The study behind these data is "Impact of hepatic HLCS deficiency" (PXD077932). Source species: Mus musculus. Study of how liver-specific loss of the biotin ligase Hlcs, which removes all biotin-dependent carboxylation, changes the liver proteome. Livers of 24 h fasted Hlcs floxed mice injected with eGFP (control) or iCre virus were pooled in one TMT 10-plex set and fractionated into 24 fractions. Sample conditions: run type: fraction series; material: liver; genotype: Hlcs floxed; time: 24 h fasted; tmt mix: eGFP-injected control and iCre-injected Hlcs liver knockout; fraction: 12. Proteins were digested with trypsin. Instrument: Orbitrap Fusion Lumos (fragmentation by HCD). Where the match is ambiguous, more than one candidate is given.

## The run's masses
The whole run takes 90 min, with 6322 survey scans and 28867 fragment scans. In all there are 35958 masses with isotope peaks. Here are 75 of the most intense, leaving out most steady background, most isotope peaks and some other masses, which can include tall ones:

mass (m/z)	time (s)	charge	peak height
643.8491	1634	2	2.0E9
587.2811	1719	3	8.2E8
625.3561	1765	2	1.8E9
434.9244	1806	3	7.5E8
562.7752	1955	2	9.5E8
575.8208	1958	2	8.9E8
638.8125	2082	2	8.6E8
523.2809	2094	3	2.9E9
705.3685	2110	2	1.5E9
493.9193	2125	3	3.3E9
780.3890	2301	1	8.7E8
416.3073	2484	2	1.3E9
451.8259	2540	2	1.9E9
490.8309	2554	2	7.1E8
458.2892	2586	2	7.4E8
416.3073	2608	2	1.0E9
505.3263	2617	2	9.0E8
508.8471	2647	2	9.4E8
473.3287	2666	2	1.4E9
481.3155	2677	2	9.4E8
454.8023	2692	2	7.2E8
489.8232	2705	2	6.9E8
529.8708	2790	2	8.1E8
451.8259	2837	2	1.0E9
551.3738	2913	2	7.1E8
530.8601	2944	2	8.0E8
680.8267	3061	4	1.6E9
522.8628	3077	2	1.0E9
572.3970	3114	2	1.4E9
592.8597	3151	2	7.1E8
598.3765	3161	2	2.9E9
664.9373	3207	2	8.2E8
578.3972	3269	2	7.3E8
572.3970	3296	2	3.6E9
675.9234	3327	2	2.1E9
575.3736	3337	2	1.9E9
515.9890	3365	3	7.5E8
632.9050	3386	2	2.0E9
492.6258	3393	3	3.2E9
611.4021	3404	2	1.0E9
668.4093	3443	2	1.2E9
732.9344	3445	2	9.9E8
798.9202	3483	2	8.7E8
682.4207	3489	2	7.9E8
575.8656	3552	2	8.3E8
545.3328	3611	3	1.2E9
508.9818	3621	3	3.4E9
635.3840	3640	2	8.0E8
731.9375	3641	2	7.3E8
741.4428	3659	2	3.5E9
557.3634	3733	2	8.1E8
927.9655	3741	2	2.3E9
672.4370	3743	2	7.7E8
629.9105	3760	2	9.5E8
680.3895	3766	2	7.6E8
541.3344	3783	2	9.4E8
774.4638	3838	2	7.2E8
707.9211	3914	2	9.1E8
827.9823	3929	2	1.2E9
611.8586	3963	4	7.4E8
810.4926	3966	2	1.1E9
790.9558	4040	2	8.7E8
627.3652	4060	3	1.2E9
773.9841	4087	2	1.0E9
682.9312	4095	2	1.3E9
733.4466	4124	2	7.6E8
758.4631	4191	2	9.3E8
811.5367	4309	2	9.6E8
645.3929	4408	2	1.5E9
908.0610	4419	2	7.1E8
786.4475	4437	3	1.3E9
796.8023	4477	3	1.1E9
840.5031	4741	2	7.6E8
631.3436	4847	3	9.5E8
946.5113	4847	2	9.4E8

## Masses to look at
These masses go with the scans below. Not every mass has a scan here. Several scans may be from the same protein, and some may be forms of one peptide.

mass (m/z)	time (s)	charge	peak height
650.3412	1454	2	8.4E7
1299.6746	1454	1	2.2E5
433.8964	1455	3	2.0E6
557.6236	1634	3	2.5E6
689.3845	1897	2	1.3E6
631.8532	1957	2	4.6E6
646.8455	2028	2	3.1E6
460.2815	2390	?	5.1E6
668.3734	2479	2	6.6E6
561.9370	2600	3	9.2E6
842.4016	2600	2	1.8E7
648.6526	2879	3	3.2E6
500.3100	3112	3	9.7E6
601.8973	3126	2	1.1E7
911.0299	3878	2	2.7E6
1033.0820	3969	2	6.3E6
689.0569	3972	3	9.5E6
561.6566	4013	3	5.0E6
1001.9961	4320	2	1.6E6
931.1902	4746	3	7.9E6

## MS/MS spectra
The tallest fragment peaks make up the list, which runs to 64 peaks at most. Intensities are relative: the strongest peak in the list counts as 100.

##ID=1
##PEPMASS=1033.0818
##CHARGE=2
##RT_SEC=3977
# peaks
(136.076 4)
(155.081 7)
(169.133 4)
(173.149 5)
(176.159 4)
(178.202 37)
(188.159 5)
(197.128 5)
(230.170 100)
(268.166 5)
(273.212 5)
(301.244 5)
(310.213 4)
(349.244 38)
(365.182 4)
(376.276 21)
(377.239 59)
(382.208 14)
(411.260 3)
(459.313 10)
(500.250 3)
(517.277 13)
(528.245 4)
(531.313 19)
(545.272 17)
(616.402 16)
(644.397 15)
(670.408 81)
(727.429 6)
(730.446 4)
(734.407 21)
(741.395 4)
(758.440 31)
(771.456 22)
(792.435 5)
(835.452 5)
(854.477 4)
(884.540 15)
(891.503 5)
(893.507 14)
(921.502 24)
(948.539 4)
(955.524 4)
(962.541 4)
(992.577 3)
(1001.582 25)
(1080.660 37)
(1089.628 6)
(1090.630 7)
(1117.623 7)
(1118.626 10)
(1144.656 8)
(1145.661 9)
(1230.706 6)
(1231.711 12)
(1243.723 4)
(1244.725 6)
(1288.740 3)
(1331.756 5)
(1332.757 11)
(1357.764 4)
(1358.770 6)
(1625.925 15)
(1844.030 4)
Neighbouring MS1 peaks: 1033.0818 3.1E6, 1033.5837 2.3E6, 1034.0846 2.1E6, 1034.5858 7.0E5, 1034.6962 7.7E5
Marked peaks: y1 (376.276); y4 (734.407); y5 (835.452); y6 (948.539); y8 (1144.656); b1 (377.239); b3 (531.313); b4 (644.397); b5 (758.440); b6 (921.502); b8 (1117.623); b9 (1230.706); b10 (1331.756); y2-CH4SO (459.313); y4-CH4SO (670.408); y5-CH4SO (771.456); y6-CH4SO (884.540); y8-CH4SO (1080.660); y9-CH4SO (1243.723); y10-CH4SO (1357.764); a1 (349.244); a4 (616.402); a5 (730.446); a6 (893.507); a8 (1089.628); PGI internal (268.166); PVL internal (310.213); PGIN internal (382.208); PVLT internal (411.260); PGINY internal (545.272); immonium Y (136.076); intact tag (230.170); a8 13C (1090.630); y8 13C (1145.661); y9-CH4SO 13C (1244.725)
Matches:
#1 (tmt)-FPGINYPVLTPNM(ox)K(tmt) (confidence 99%)

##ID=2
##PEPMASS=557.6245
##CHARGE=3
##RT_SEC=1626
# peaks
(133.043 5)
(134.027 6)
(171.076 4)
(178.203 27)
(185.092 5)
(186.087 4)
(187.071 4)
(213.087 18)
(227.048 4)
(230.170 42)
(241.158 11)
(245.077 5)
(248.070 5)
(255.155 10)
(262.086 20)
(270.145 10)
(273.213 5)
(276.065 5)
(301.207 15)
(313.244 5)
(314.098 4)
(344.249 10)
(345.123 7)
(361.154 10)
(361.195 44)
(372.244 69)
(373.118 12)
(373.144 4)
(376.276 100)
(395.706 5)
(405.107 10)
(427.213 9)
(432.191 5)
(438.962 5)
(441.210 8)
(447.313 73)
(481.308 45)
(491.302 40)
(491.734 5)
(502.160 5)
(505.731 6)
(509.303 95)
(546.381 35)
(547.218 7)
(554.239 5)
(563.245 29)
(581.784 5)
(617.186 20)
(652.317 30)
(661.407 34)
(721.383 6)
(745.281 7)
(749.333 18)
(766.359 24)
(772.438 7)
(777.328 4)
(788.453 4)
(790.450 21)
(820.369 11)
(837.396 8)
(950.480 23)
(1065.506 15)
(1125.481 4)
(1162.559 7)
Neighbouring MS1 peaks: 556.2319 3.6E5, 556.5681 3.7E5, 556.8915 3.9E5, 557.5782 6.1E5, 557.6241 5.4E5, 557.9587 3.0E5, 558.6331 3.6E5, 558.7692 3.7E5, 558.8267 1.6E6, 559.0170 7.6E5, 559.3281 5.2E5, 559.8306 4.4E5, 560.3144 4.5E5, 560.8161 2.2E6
Marked peaks: y1 (376.276); y2 (447.313); y3 (546.381); y4 (661.407); y5 (790.450); y6 (950.480); y7 (1065.506); y8 (1162.559); y8^2+ (581.784); b1 (301.207); b2 (372.244); b3 (509.303); b3^2+ (255.155); b5 (721.383); b5^2+ (361.195); b6^2+ (441.210); b7^2+ (505.731); b8 (1125.481); b8^2+ (563.245); y5-H2O (772.438); b8-H2O^2+ (554.239); a1 (273.213); a2 (344.249); a3 (481.308); PD-CO internal (185.092); PD internal (213.087); ED internal (245.077); DC(cam)-CO internal (248.070); DC(cam) internal (276.065); PDC(cam) internal (373.118); DC(cam)E internal (405.107); PDC(cam)E internal (502.160); PDC(cam)ED internal (617.186); immonium C(cam) (133.043); intact tag (230.170)
Matches:
#1 (tmt)-AAHPDC(cam)EDVAK(tmt) (confidence 99%)

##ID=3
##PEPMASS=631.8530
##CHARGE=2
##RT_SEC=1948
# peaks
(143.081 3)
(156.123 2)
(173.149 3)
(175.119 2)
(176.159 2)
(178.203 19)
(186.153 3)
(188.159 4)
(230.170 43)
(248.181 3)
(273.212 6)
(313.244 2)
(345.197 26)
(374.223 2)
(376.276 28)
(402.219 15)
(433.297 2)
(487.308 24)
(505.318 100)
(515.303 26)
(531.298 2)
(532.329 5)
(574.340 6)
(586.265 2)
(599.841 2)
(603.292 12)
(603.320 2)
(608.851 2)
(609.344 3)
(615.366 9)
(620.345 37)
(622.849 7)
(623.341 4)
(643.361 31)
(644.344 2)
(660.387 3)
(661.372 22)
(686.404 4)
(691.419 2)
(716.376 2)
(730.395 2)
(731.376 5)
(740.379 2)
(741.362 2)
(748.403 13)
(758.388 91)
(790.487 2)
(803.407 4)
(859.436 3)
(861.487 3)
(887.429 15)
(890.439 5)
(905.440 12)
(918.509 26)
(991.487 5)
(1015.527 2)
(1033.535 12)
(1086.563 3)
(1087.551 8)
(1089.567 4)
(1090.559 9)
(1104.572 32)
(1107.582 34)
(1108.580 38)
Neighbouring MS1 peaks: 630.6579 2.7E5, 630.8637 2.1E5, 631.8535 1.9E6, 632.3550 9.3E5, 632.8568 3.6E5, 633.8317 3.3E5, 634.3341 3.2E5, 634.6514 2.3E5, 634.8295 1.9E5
Marked peaks: y1 (376.276); y2 (505.318); y3 (620.345); y4 (748.403); y5 (861.487); y6 (918.509); b1 (345.197); b2 (402.219); b3 (515.303); b4 (643.361); b5 (758.388); b6 (887.429); y3-NH3 (603.320); y4-H2O (730.395); y4-NH3 (731.376); b5-H2O (740.379); b5-NH3 (741.362); a2 (374.223); a3 (487.308); a4 (615.366); a6 (859.436); precursor-H2O^2+ (622.849); precursor-NH3^2+ (623.341); intact tag (230.170)
Matches:
#1 (tmt)-DGLQN(deam)EK(tmt) (confidence 99%)

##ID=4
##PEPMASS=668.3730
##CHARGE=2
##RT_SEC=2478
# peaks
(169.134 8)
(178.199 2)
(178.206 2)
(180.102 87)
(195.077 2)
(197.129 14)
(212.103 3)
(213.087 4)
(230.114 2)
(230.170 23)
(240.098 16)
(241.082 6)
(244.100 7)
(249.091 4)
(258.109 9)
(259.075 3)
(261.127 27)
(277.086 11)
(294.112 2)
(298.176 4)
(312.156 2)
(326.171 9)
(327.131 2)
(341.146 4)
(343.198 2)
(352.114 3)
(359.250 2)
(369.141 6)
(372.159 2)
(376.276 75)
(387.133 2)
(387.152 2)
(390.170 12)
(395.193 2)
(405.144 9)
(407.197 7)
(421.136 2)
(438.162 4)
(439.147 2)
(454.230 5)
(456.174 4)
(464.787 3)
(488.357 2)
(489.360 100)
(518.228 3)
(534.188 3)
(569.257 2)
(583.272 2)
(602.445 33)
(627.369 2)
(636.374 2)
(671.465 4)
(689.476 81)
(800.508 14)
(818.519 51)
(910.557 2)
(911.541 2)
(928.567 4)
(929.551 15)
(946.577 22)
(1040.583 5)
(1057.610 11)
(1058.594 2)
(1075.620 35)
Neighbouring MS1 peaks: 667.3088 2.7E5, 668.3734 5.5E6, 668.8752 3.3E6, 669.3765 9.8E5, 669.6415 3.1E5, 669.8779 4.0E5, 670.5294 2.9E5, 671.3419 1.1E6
Marked peaks: y1 (376.276); y2 (489.360); y3 (602.445); y4 (689.476); y5 (818.519); y6 (946.577); y7 (1075.620); b2 (261.127); b3 (390.170); b4 (518.228); y1-NH3 (359.250); y4-H2O (671.465); y5-H2O (800.508); y6-H2O (928.567); y6-NH3 (929.551); y6-H2O^2+ (464.787); y7-H2O (1057.610); y7-NH3 (1058.594); b2-CH4SO (197.129); b3-CH4SO (326.171); b3-H2O (372.159); b4-CH4SO (454.230); b5-CH4SO (583.272); precursor-CH4SO^2+ (636.374); EQ-CO internal (230.114); EQ-H2O internal (240.098); M(ox)E-CO internal (249.091); EQ internal (258.109); M(ox)E-H2O internal (259.075); M(ox)E internal (277.086); EQE-H2O internal (369.141); M(ox)EQ-H2O internal (387.133); EQE internal (387.152); M(ox)EQ internal (405.144); M(ox)EQE internal (534.188); intact tag (230.170)
Matches:
#1 LM(ox)EQESILK(tmt) (confidence 99%)

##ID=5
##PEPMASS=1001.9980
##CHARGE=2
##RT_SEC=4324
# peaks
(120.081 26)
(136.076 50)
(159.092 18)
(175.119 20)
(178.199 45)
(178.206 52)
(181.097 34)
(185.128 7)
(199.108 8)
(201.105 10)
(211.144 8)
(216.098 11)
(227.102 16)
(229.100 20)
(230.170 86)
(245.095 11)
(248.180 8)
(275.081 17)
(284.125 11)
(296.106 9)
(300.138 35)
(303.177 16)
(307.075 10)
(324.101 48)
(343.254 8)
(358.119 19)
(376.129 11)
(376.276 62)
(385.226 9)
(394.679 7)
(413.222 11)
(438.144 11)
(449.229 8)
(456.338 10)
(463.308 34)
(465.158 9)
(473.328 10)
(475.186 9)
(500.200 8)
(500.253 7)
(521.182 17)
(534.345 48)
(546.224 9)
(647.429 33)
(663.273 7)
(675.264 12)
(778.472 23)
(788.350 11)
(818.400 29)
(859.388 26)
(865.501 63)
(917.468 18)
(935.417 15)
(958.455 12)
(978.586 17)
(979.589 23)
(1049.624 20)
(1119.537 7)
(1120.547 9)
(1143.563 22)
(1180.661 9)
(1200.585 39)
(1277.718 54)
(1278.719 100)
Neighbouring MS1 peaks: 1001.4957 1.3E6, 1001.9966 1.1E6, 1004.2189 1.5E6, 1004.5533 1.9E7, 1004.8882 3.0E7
Marked peaks: -
Matches: no peptide assigned

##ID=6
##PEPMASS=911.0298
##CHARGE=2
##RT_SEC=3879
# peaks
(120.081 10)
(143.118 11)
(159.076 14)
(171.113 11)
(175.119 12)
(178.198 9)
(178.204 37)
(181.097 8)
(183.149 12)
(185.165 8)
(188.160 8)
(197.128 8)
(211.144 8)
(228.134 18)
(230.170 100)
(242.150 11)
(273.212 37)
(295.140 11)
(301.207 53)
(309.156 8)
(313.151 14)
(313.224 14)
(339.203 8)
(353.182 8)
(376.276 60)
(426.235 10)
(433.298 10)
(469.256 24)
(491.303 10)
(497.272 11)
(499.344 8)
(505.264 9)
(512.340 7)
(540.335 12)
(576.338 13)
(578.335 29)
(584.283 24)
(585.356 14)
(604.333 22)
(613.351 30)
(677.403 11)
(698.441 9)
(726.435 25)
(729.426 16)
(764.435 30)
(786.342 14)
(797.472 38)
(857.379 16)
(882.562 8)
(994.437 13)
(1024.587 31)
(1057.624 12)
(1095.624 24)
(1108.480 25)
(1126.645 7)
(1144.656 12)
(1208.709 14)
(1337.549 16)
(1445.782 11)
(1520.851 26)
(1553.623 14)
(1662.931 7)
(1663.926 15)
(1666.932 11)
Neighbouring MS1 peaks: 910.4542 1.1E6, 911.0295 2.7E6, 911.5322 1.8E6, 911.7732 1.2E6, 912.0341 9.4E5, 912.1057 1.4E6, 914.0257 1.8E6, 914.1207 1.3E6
Marked peaks: y1 (376.276); y2 (491.303); y3 (578.335); y4 (677.403); y5 (764.435); y7 (1024.587); y8 (1095.624); y9 (1208.709); y12 (1520.851); b1 (301.207); b4 (613.351); b5 (726.435); b6 (797.472); b8 (1057.624); b9 (1144.656); b12 (1445.782); b9-H2O (1126.645); a1 (273.212); a4 (585.356); a5 (698.441); QL internal (242.150); PSQ-H2O internal (295.140); PSQ internal (313.151); PSQL internal (426.235); PSQLA internal (497.272); immonium F (120.081); intact tag (230.170)
Matches:
#1 (tmt)-APSQLALFSVSDK(tmt) (confidence 99%)

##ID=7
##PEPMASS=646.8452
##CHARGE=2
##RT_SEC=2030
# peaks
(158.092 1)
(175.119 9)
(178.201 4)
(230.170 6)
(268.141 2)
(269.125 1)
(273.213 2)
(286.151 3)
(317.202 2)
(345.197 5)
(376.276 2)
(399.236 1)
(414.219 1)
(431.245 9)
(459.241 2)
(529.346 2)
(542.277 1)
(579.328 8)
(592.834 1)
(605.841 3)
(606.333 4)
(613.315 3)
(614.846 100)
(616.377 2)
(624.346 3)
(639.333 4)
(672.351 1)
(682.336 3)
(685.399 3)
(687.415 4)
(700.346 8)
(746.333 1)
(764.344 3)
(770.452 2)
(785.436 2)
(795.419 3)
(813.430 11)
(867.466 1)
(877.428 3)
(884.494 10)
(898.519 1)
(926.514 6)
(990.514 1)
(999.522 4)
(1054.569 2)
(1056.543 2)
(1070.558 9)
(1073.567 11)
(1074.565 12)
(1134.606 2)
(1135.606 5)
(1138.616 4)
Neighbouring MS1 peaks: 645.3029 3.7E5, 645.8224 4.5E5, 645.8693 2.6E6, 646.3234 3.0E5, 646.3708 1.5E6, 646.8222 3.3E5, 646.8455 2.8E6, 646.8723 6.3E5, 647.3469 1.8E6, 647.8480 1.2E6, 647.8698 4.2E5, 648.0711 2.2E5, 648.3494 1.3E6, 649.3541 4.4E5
Marked peaks: y1 (175.119); y4 (529.346); y5 (616.377); y6 (687.415); b1 (345.197); b2 (459.241); b5 (764.344); b6 (877.428); b7 (990.514); y1-NH3 (158.092); y2-NH3 (286.151); y3-NH3 (399.236); y7-CH4SO (770.452); y8-CH4SO (884.494); b3-CH4SO (542.277); b4-CH4SO (613.315); b5-CH4SO (700.346); b5-H2O (746.333); b6-CH4SO (813.430); b7-CH4SO (926.514); b8-CH4SO (1054.569); a1 (317.202); a2 (431.245); precursor-CH4SO^2+ (614.846); intact tag (230.170)
Matches:
#1 (tmt)-DNM(ox)ASLIQR (confidence 99%)

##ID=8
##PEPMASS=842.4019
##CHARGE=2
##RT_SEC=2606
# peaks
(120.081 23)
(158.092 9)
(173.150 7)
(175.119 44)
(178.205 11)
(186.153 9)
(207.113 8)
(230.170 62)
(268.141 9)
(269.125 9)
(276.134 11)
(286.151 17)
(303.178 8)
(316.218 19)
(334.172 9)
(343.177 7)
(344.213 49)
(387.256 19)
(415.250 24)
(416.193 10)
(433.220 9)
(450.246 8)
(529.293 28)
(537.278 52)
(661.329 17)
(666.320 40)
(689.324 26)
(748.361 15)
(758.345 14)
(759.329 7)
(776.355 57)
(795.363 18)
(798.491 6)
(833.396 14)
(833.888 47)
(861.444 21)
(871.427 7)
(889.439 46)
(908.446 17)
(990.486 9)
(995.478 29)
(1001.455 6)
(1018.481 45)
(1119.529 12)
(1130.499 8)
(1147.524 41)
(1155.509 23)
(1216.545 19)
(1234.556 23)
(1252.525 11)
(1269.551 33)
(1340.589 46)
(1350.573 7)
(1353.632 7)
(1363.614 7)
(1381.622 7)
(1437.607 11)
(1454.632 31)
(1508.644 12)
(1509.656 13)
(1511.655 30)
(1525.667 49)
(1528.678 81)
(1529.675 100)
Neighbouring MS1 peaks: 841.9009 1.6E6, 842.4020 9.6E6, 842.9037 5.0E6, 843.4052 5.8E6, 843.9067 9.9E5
Marked peaks: y1 (175.119); y2 (303.178); y3 (450.246); y4 (537.278); y5 (666.320); y6 (795.363); y7 (908.446); y8 (995.478); y9 (1155.509); y10 (1269.551); y11 (1340.589); b1 (344.213); b2 (415.250); b3 (529.293); b4 (689.324); b5 (776.355); b6 (889.439); b7 (1018.481); b8 (1147.524); b9 (1234.556); b10 (1381.622); y1-NH3 (158.092); y2-NH3 (286.151); y3-NH3 (433.220); y10-NH3 (1252.525); b5-H2O (758.345); b5-NH3 (759.329); b6-H2O (871.427); b7-NH3 (1001.455); b8-NH3 (1130.499); b9-H2O (1216.545); b10-H2O (1363.614); a1 (316.218); a2 (387.256); a4 (661.329); a5 (748.361); a6 (861.444); a7 (990.486); a8 (1119.529); a10 (1353.632); precursor-H2O^2+ (833.396); precursor-NH3^2+ (833.888); FQ internal (276.134); immonium F (120.081); intact tag (230.170)
Matches:
#1 (tmt)-NANC(cam)SIEESFQR (confidence 99%)

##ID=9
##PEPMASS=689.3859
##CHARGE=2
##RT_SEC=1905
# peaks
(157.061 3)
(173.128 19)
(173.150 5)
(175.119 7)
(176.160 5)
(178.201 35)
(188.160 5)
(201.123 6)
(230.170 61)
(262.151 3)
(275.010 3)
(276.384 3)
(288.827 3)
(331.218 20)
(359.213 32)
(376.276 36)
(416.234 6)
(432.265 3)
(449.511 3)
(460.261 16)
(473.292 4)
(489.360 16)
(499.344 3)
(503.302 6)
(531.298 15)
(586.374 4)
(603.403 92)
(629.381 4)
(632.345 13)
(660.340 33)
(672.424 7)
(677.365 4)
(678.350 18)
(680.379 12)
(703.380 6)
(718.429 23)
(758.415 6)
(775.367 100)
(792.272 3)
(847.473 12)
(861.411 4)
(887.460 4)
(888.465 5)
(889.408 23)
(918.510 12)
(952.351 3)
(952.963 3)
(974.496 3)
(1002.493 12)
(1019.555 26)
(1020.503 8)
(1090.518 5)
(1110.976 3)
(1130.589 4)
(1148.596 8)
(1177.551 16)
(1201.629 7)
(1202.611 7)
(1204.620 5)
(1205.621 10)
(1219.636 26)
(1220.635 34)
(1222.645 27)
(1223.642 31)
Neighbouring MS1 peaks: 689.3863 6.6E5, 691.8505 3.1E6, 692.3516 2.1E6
Marked peaks: y1 (376.276); y2 (489.360); y3 (603.403); y4 (718.429); y5 (847.473); y6 (918.510); y7 (1019.555); b1 (359.213); b2 (460.261); b3 (531.298); b4 (660.340); b5 (775.367); b6 (889.408); b7 (1002.493); y3-NH3 (586.374); a1 (331.218); a2 (432.265); a3 (503.302); a4 (632.345); a6 (861.411); a7 (974.496); precursor-H2O^2+ (680.379); intact tag (230.170)
Matches:
#1 (tmt)-ETAEN(deam)NLK(tmt) (confidence 99%)

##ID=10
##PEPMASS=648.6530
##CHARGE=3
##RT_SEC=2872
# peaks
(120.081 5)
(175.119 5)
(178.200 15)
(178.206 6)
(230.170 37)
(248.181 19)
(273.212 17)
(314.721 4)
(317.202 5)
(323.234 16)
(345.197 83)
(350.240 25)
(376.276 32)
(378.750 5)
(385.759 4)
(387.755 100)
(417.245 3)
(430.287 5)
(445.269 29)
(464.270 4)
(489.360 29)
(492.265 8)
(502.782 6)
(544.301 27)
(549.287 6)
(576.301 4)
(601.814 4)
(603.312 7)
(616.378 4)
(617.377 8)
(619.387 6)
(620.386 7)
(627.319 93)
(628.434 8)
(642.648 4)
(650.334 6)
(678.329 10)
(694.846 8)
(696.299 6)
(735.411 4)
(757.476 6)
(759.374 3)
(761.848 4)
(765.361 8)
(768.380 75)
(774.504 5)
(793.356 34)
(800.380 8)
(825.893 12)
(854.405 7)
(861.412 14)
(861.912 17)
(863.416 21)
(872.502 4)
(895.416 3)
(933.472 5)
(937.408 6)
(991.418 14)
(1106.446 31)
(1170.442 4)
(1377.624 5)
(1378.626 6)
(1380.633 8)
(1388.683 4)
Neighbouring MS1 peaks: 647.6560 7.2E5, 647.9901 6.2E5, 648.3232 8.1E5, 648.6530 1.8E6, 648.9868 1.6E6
Marked peaks: y1 (376.276); y2 (489.360); y3^2+ (323.234); y4 (774.504); y4^2+ (387.755); y5^2+ (445.269); y6^2+ (502.782); y7^2+ (576.301); y11^2+ (800.380); b1 (345.197); b2 (492.265); b3 (549.287); b4 (678.329); b5 (793.356); b8 (1170.442); y3-NH3 (628.434); y3-NH3^2+ (314.721); y4-NH3 (757.476); y4-H2O^2+ (378.750); y5-NH3 (872.502); y7-CH4SO^2+ (544.301); y9-NH3 (1378.626); y10-CH4SO (1388.683); y11-CH4SO^2+ (768.380); b7-CH4SO (991.418); b8-CH4SO (1106.446); a1 (317.202); a2 (464.270); a4 (650.334); a5 (765.361); precursor-CH4SO^3+ (627.319); precursor-H2O^3+ (642.648); immonium F (120.081); intact tag (230.170)
Matches:
#1 (tmt)-N(deam)FGEDM(ox)DDERLK(tmt) (confidence 99%)

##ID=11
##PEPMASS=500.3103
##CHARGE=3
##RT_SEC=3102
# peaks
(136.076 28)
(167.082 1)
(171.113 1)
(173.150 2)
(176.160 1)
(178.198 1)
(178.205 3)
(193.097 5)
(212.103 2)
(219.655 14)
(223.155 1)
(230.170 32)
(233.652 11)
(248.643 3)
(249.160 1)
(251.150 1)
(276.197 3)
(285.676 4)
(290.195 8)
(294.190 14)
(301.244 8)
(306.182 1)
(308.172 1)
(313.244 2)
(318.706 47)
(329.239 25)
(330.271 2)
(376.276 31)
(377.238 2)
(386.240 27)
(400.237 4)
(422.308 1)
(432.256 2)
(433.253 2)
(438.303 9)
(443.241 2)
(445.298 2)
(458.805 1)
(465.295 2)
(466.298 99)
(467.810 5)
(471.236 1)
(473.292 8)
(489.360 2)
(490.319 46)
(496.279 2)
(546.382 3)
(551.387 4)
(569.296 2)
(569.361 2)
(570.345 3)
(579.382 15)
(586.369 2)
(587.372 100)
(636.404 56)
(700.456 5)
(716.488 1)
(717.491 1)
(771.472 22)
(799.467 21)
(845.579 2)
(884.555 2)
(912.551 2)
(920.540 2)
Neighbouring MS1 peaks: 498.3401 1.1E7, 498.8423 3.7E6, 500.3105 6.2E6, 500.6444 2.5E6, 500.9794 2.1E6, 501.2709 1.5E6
Marked peaks: y1 (376.276); y2 (490.319); y3 (587.372); y3^2+ (294.190); y4 (700.456); y6 (920.540); b1 (329.239); b2 (466.298); b2^2+ (233.652); b3 (579.382); b3^2+ (290.195); b4 (636.404); b4^2+ (318.706); b5 (799.467); b5^2+ (400.237); b6 (912.551); y2-NH3 (473.292); y3-H2O (569.361); y3-NH3 (570.345); y3-NH3^2+ (285.676); a1 (301.244); a2 (438.303); a3 (551.387); a5 (771.472); a6 (884.555); IG internal (171.113); PN internal (212.103); HI-CO internal (223.155); HI internal (251.150); HIG internal (308.172); HIGY internal (471.236); immonium Y (136.076); intact tag (230.170)
Matches:
#1 (tmt)-VHIGYLPNK(tmt) (confidence 99%)

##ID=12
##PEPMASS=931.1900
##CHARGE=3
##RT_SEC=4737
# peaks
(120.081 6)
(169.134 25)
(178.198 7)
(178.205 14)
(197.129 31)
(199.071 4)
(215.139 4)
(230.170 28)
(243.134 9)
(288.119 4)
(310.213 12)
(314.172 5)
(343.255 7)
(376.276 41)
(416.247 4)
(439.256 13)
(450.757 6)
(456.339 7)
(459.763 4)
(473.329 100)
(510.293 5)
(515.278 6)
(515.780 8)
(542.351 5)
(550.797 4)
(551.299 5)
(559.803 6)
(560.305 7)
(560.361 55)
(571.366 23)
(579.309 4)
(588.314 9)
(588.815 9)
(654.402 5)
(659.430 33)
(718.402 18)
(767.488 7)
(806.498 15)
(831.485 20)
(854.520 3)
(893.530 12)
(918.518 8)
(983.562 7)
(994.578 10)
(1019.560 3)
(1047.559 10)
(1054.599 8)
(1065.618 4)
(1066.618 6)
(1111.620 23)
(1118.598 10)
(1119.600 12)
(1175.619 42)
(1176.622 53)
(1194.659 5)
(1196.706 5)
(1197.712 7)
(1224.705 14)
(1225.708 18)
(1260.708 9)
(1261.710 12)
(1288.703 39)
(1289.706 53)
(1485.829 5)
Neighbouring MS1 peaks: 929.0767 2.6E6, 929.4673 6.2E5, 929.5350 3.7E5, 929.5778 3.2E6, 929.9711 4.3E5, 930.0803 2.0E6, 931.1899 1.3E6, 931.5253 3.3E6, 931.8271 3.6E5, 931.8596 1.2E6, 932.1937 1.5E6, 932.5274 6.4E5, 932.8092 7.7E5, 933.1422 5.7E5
Marked peaks: y1 (376.276); y2 (473.329); y3 (560.361); y4 (659.430); y5 (806.498); y6 (893.530); y7 (994.578); y8 (1065.618); y9 (1194.659); b1 (343.255); b2 (456.339); b3 (571.366); b4 (718.402); b5 (831.485); b6 (918.518); b7 (1047.559); b8 (1118.598); b9 (1175.619); b10 (1288.703); y3-H2O (542.351); b4-CH4SO (654.402); b5-CH4SO (767.488); b6-CH4SO (854.520); b7-CH4SO (983.562); b8-CH4SO (1054.599); b9-CH4SO (1111.620); b10-CH4SO (1224.705); a7 (1019.560); a10 (1260.708); PV-CO internal (169.134); PV internal (197.129); IE-CO internal (215.139); IE internal (243.134); SEA internal (288.119); LPV internal (310.213); IEA internal (314.172); PVIE internal (439.256); PVIEA internal (510.293); immonium F (120.081); intact tag (230.170); b8 13C (1119.600); b9 13C (1176.622); b10-CH4SO 13C (1225.708); a10 13C (1261.710); b10 13C (1289.706)
Matches:
#1 (tmt)-LIDM(ox)LSEAGLPVIEATSFVSPK(tmt) (confidence 99%)

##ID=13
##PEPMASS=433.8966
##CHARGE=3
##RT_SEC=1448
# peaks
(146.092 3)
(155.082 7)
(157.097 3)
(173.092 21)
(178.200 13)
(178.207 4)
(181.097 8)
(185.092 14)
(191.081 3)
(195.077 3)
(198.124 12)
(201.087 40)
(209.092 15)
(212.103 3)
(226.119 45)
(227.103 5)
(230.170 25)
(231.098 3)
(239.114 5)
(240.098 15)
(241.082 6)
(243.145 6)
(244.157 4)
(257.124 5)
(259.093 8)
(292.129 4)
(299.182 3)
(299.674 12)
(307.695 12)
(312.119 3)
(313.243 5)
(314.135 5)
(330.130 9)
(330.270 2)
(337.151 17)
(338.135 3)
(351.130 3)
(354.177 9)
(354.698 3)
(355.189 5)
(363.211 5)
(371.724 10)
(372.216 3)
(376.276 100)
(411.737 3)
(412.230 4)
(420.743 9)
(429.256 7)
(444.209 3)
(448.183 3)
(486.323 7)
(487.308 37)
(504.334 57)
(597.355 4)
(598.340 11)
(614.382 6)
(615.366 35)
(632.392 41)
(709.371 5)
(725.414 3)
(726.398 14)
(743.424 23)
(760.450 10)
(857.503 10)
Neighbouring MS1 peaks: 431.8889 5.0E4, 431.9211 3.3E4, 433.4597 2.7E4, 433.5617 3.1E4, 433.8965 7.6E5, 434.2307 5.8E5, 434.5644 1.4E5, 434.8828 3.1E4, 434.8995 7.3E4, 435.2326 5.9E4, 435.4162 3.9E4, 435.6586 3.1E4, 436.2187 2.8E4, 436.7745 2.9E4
Marked peaks: y1 (376.276); y2 (504.334); y3 (632.392); y4 (760.450); y5 (857.503); y5^2+ (429.256); b2 (185.092); b3 (314.135); y2-H2O (486.323); y2-NH3 (487.308); y2-NH3^2+ (244.157); y3-H2O (614.382); y3-NH3 (615.366); y4-NH3 (743.424); y4-NH3^2+ (372.216); y5-NH3^2+ (420.743); a2 (157.097); AE-CO internal (173.092); PQ-CO internal (198.124); AE internal (201.087); EP-H2O internal (209.092); PQ internal (226.119); EP internal (227.103); EE-CO internal (231.098); EE-H2O internal (241.082); QQ internal (257.124); EE internal (259.093); AEE-H2O internal (312.119); AEE internal (330.130); PQQ internal (354.177); intact tag (230.170)
Matches:
#1 (ac)-AAEEPQQQK(tmt) (confidence 99%)

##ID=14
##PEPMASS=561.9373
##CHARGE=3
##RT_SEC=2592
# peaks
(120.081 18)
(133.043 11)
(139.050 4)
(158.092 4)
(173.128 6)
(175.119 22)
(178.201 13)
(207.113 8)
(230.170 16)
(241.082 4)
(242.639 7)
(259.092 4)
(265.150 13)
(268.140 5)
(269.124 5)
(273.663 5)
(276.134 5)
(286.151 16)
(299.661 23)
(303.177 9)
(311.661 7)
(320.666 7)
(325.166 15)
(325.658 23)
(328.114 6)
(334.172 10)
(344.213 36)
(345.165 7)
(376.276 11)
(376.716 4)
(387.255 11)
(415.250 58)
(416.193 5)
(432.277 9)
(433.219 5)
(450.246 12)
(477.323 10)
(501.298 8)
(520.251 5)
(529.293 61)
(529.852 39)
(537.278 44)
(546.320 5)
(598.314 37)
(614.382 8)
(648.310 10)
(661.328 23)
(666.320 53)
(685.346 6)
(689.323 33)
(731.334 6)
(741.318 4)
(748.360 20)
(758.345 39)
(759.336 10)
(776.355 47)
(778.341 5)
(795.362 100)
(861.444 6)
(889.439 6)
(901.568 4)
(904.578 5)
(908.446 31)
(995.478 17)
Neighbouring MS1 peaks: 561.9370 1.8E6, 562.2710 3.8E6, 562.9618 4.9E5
The same neutral mass as scan 8, at another charge and at about the same time. Recurring here: that scan's y1, y2, y3, y4, y5, y6, y7 and y8.
Marked peaks: y1 (175.119); y2 (303.177); y3 (450.246); y4 (537.278); y5 (666.320); y6 (795.362); y7 (908.446); y8 (995.478); b1 (344.213); b2 (415.250); b3 (529.293); b4 (689.323); b5 (776.355); b6 (889.439); y1-NH3 (158.092); y2-NH3 (286.151); y3-NH3 (433.219); y4-NH3 (520.251); y5-H2O (648.310); y6-NH3 (778.341); b5-H2O (758.345); b5-NH3 (759.336); a2 (387.255); a3 (501.298); a4 (661.328); a5 (748.360); a6 (861.444); EE-H2O internal (241.082); EE internal (259.092); FQ internal (276.134); immonium F (120.081); immonium C(cam) (133.043); intact tag (230.170)
Matches:
#1 (tmt)-NANC(cam)SIEESFQR (confidence 99%)

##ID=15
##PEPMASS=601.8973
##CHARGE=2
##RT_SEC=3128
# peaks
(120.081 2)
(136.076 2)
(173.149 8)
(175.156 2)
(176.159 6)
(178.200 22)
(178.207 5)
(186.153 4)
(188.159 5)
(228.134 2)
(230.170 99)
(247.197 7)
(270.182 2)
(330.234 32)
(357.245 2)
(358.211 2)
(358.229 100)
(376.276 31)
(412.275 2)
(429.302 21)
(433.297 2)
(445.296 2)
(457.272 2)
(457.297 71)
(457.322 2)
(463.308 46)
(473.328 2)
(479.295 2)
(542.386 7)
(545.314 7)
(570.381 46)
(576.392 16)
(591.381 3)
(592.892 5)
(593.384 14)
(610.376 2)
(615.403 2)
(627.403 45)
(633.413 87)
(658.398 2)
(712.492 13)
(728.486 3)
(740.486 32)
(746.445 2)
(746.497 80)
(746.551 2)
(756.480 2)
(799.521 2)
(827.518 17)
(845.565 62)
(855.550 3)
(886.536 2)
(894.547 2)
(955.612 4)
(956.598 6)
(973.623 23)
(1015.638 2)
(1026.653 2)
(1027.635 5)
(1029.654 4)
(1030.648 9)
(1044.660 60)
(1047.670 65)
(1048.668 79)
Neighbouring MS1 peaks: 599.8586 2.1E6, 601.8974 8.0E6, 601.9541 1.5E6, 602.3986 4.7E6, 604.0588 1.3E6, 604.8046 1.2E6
Marked peaks: y1 (376.276); y2 (463.308); y3 (576.392); y4 (633.413); y5 (746.497); y6 (845.565); b1 (358.229); b2 (457.297); b3 (570.381); b4 (627.403); b5 (740.486); b6 (827.518); y2-H2O (445.296); y4-H2O (615.403); y5-H2O (728.486); b4-NH3 (610.376); a1 (330.234); a2 (429.302); a3 (542.386); a5 (712.492); a6 (799.521); precursor-H2O^2+ (592.892); precursor-NH3^2+ (593.384); VLG internal (270.182); intact tag (230.170)
Matches:
#1 (tmt)-QVLGLSK(tmt) (confidence 99%)

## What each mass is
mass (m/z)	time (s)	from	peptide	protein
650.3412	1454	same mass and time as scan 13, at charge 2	(ac)-AAEEPQQQK(tmt)	Otub1
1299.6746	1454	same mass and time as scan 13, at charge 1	(ac)-AAEEPQQQK(tmt)	Otub1
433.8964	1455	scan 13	(ac)-AAEEPQQQK(tmt)	Otub1
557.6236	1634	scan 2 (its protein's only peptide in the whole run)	(tmt)-AAHPDC(cam)EDVAK(tmt)	Armc6 (rests on one peptide)
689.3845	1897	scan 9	(tmt)-ETAEN(deam)NLK(tmt)	Hsph1
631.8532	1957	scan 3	(tmt)-DGLQN(deam)EK(tmt)	Hmgcl (or a close relative)
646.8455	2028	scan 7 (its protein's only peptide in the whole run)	(tmt)-DNM(ox)ASLIQR	Ado (rests on one peptide)
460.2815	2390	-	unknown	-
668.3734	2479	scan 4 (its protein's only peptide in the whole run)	LM(ox)EQESILK(tmt)	Clec4g (rests on one peptide)
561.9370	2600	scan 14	(tmt)-NANC(cam)SIEESFQR	Hmgcl
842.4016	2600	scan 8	(tmt)-NANC(cam)SIEESFQR	Hmgcl
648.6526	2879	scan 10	(tmt)-N(deam)FGEDM(ox)DDERLK(tmt)	Pabpc1
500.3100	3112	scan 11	(tmt)-VHIGYLPNK(tmt)	Gch1
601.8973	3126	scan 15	(tmt)-QVLGLSK(tmt)	Gch1
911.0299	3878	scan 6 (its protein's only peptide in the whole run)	(tmt)-APSQLALFSVSDK(tmt)	Atic (rests on one peptide)
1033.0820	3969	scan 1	(tmt)-FPGINYPVLTPNM(ox)K(tmt)	Hmgcl
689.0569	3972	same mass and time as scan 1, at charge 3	(tmt)-FPGINYPVLTPNM(ox)K(tmt)	Hmgcl
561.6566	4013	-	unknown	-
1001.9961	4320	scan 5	unknown	-
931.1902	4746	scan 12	(tmt)-LIDM(ox)LSEAGLPVIEATSFVSPK(tmt)	Hmgcl

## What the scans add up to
- Scans 1, 3, 8, 12 and 14: 4 peptides of Hydroxymethylglutaryl-CoA lyase, mitochondrial (Hmgcl, P38060). These scans cover residues 42-48, 59-80, 98-111 and 138-149 of its 325 residues. 1 of the peptides could also come from a close relative.
- Scans 11 and 15: 2 peptides of GTP cyclohydrolase 1 (Gch1, Q05915). These scans cover residues 143-158 of its 241 residues.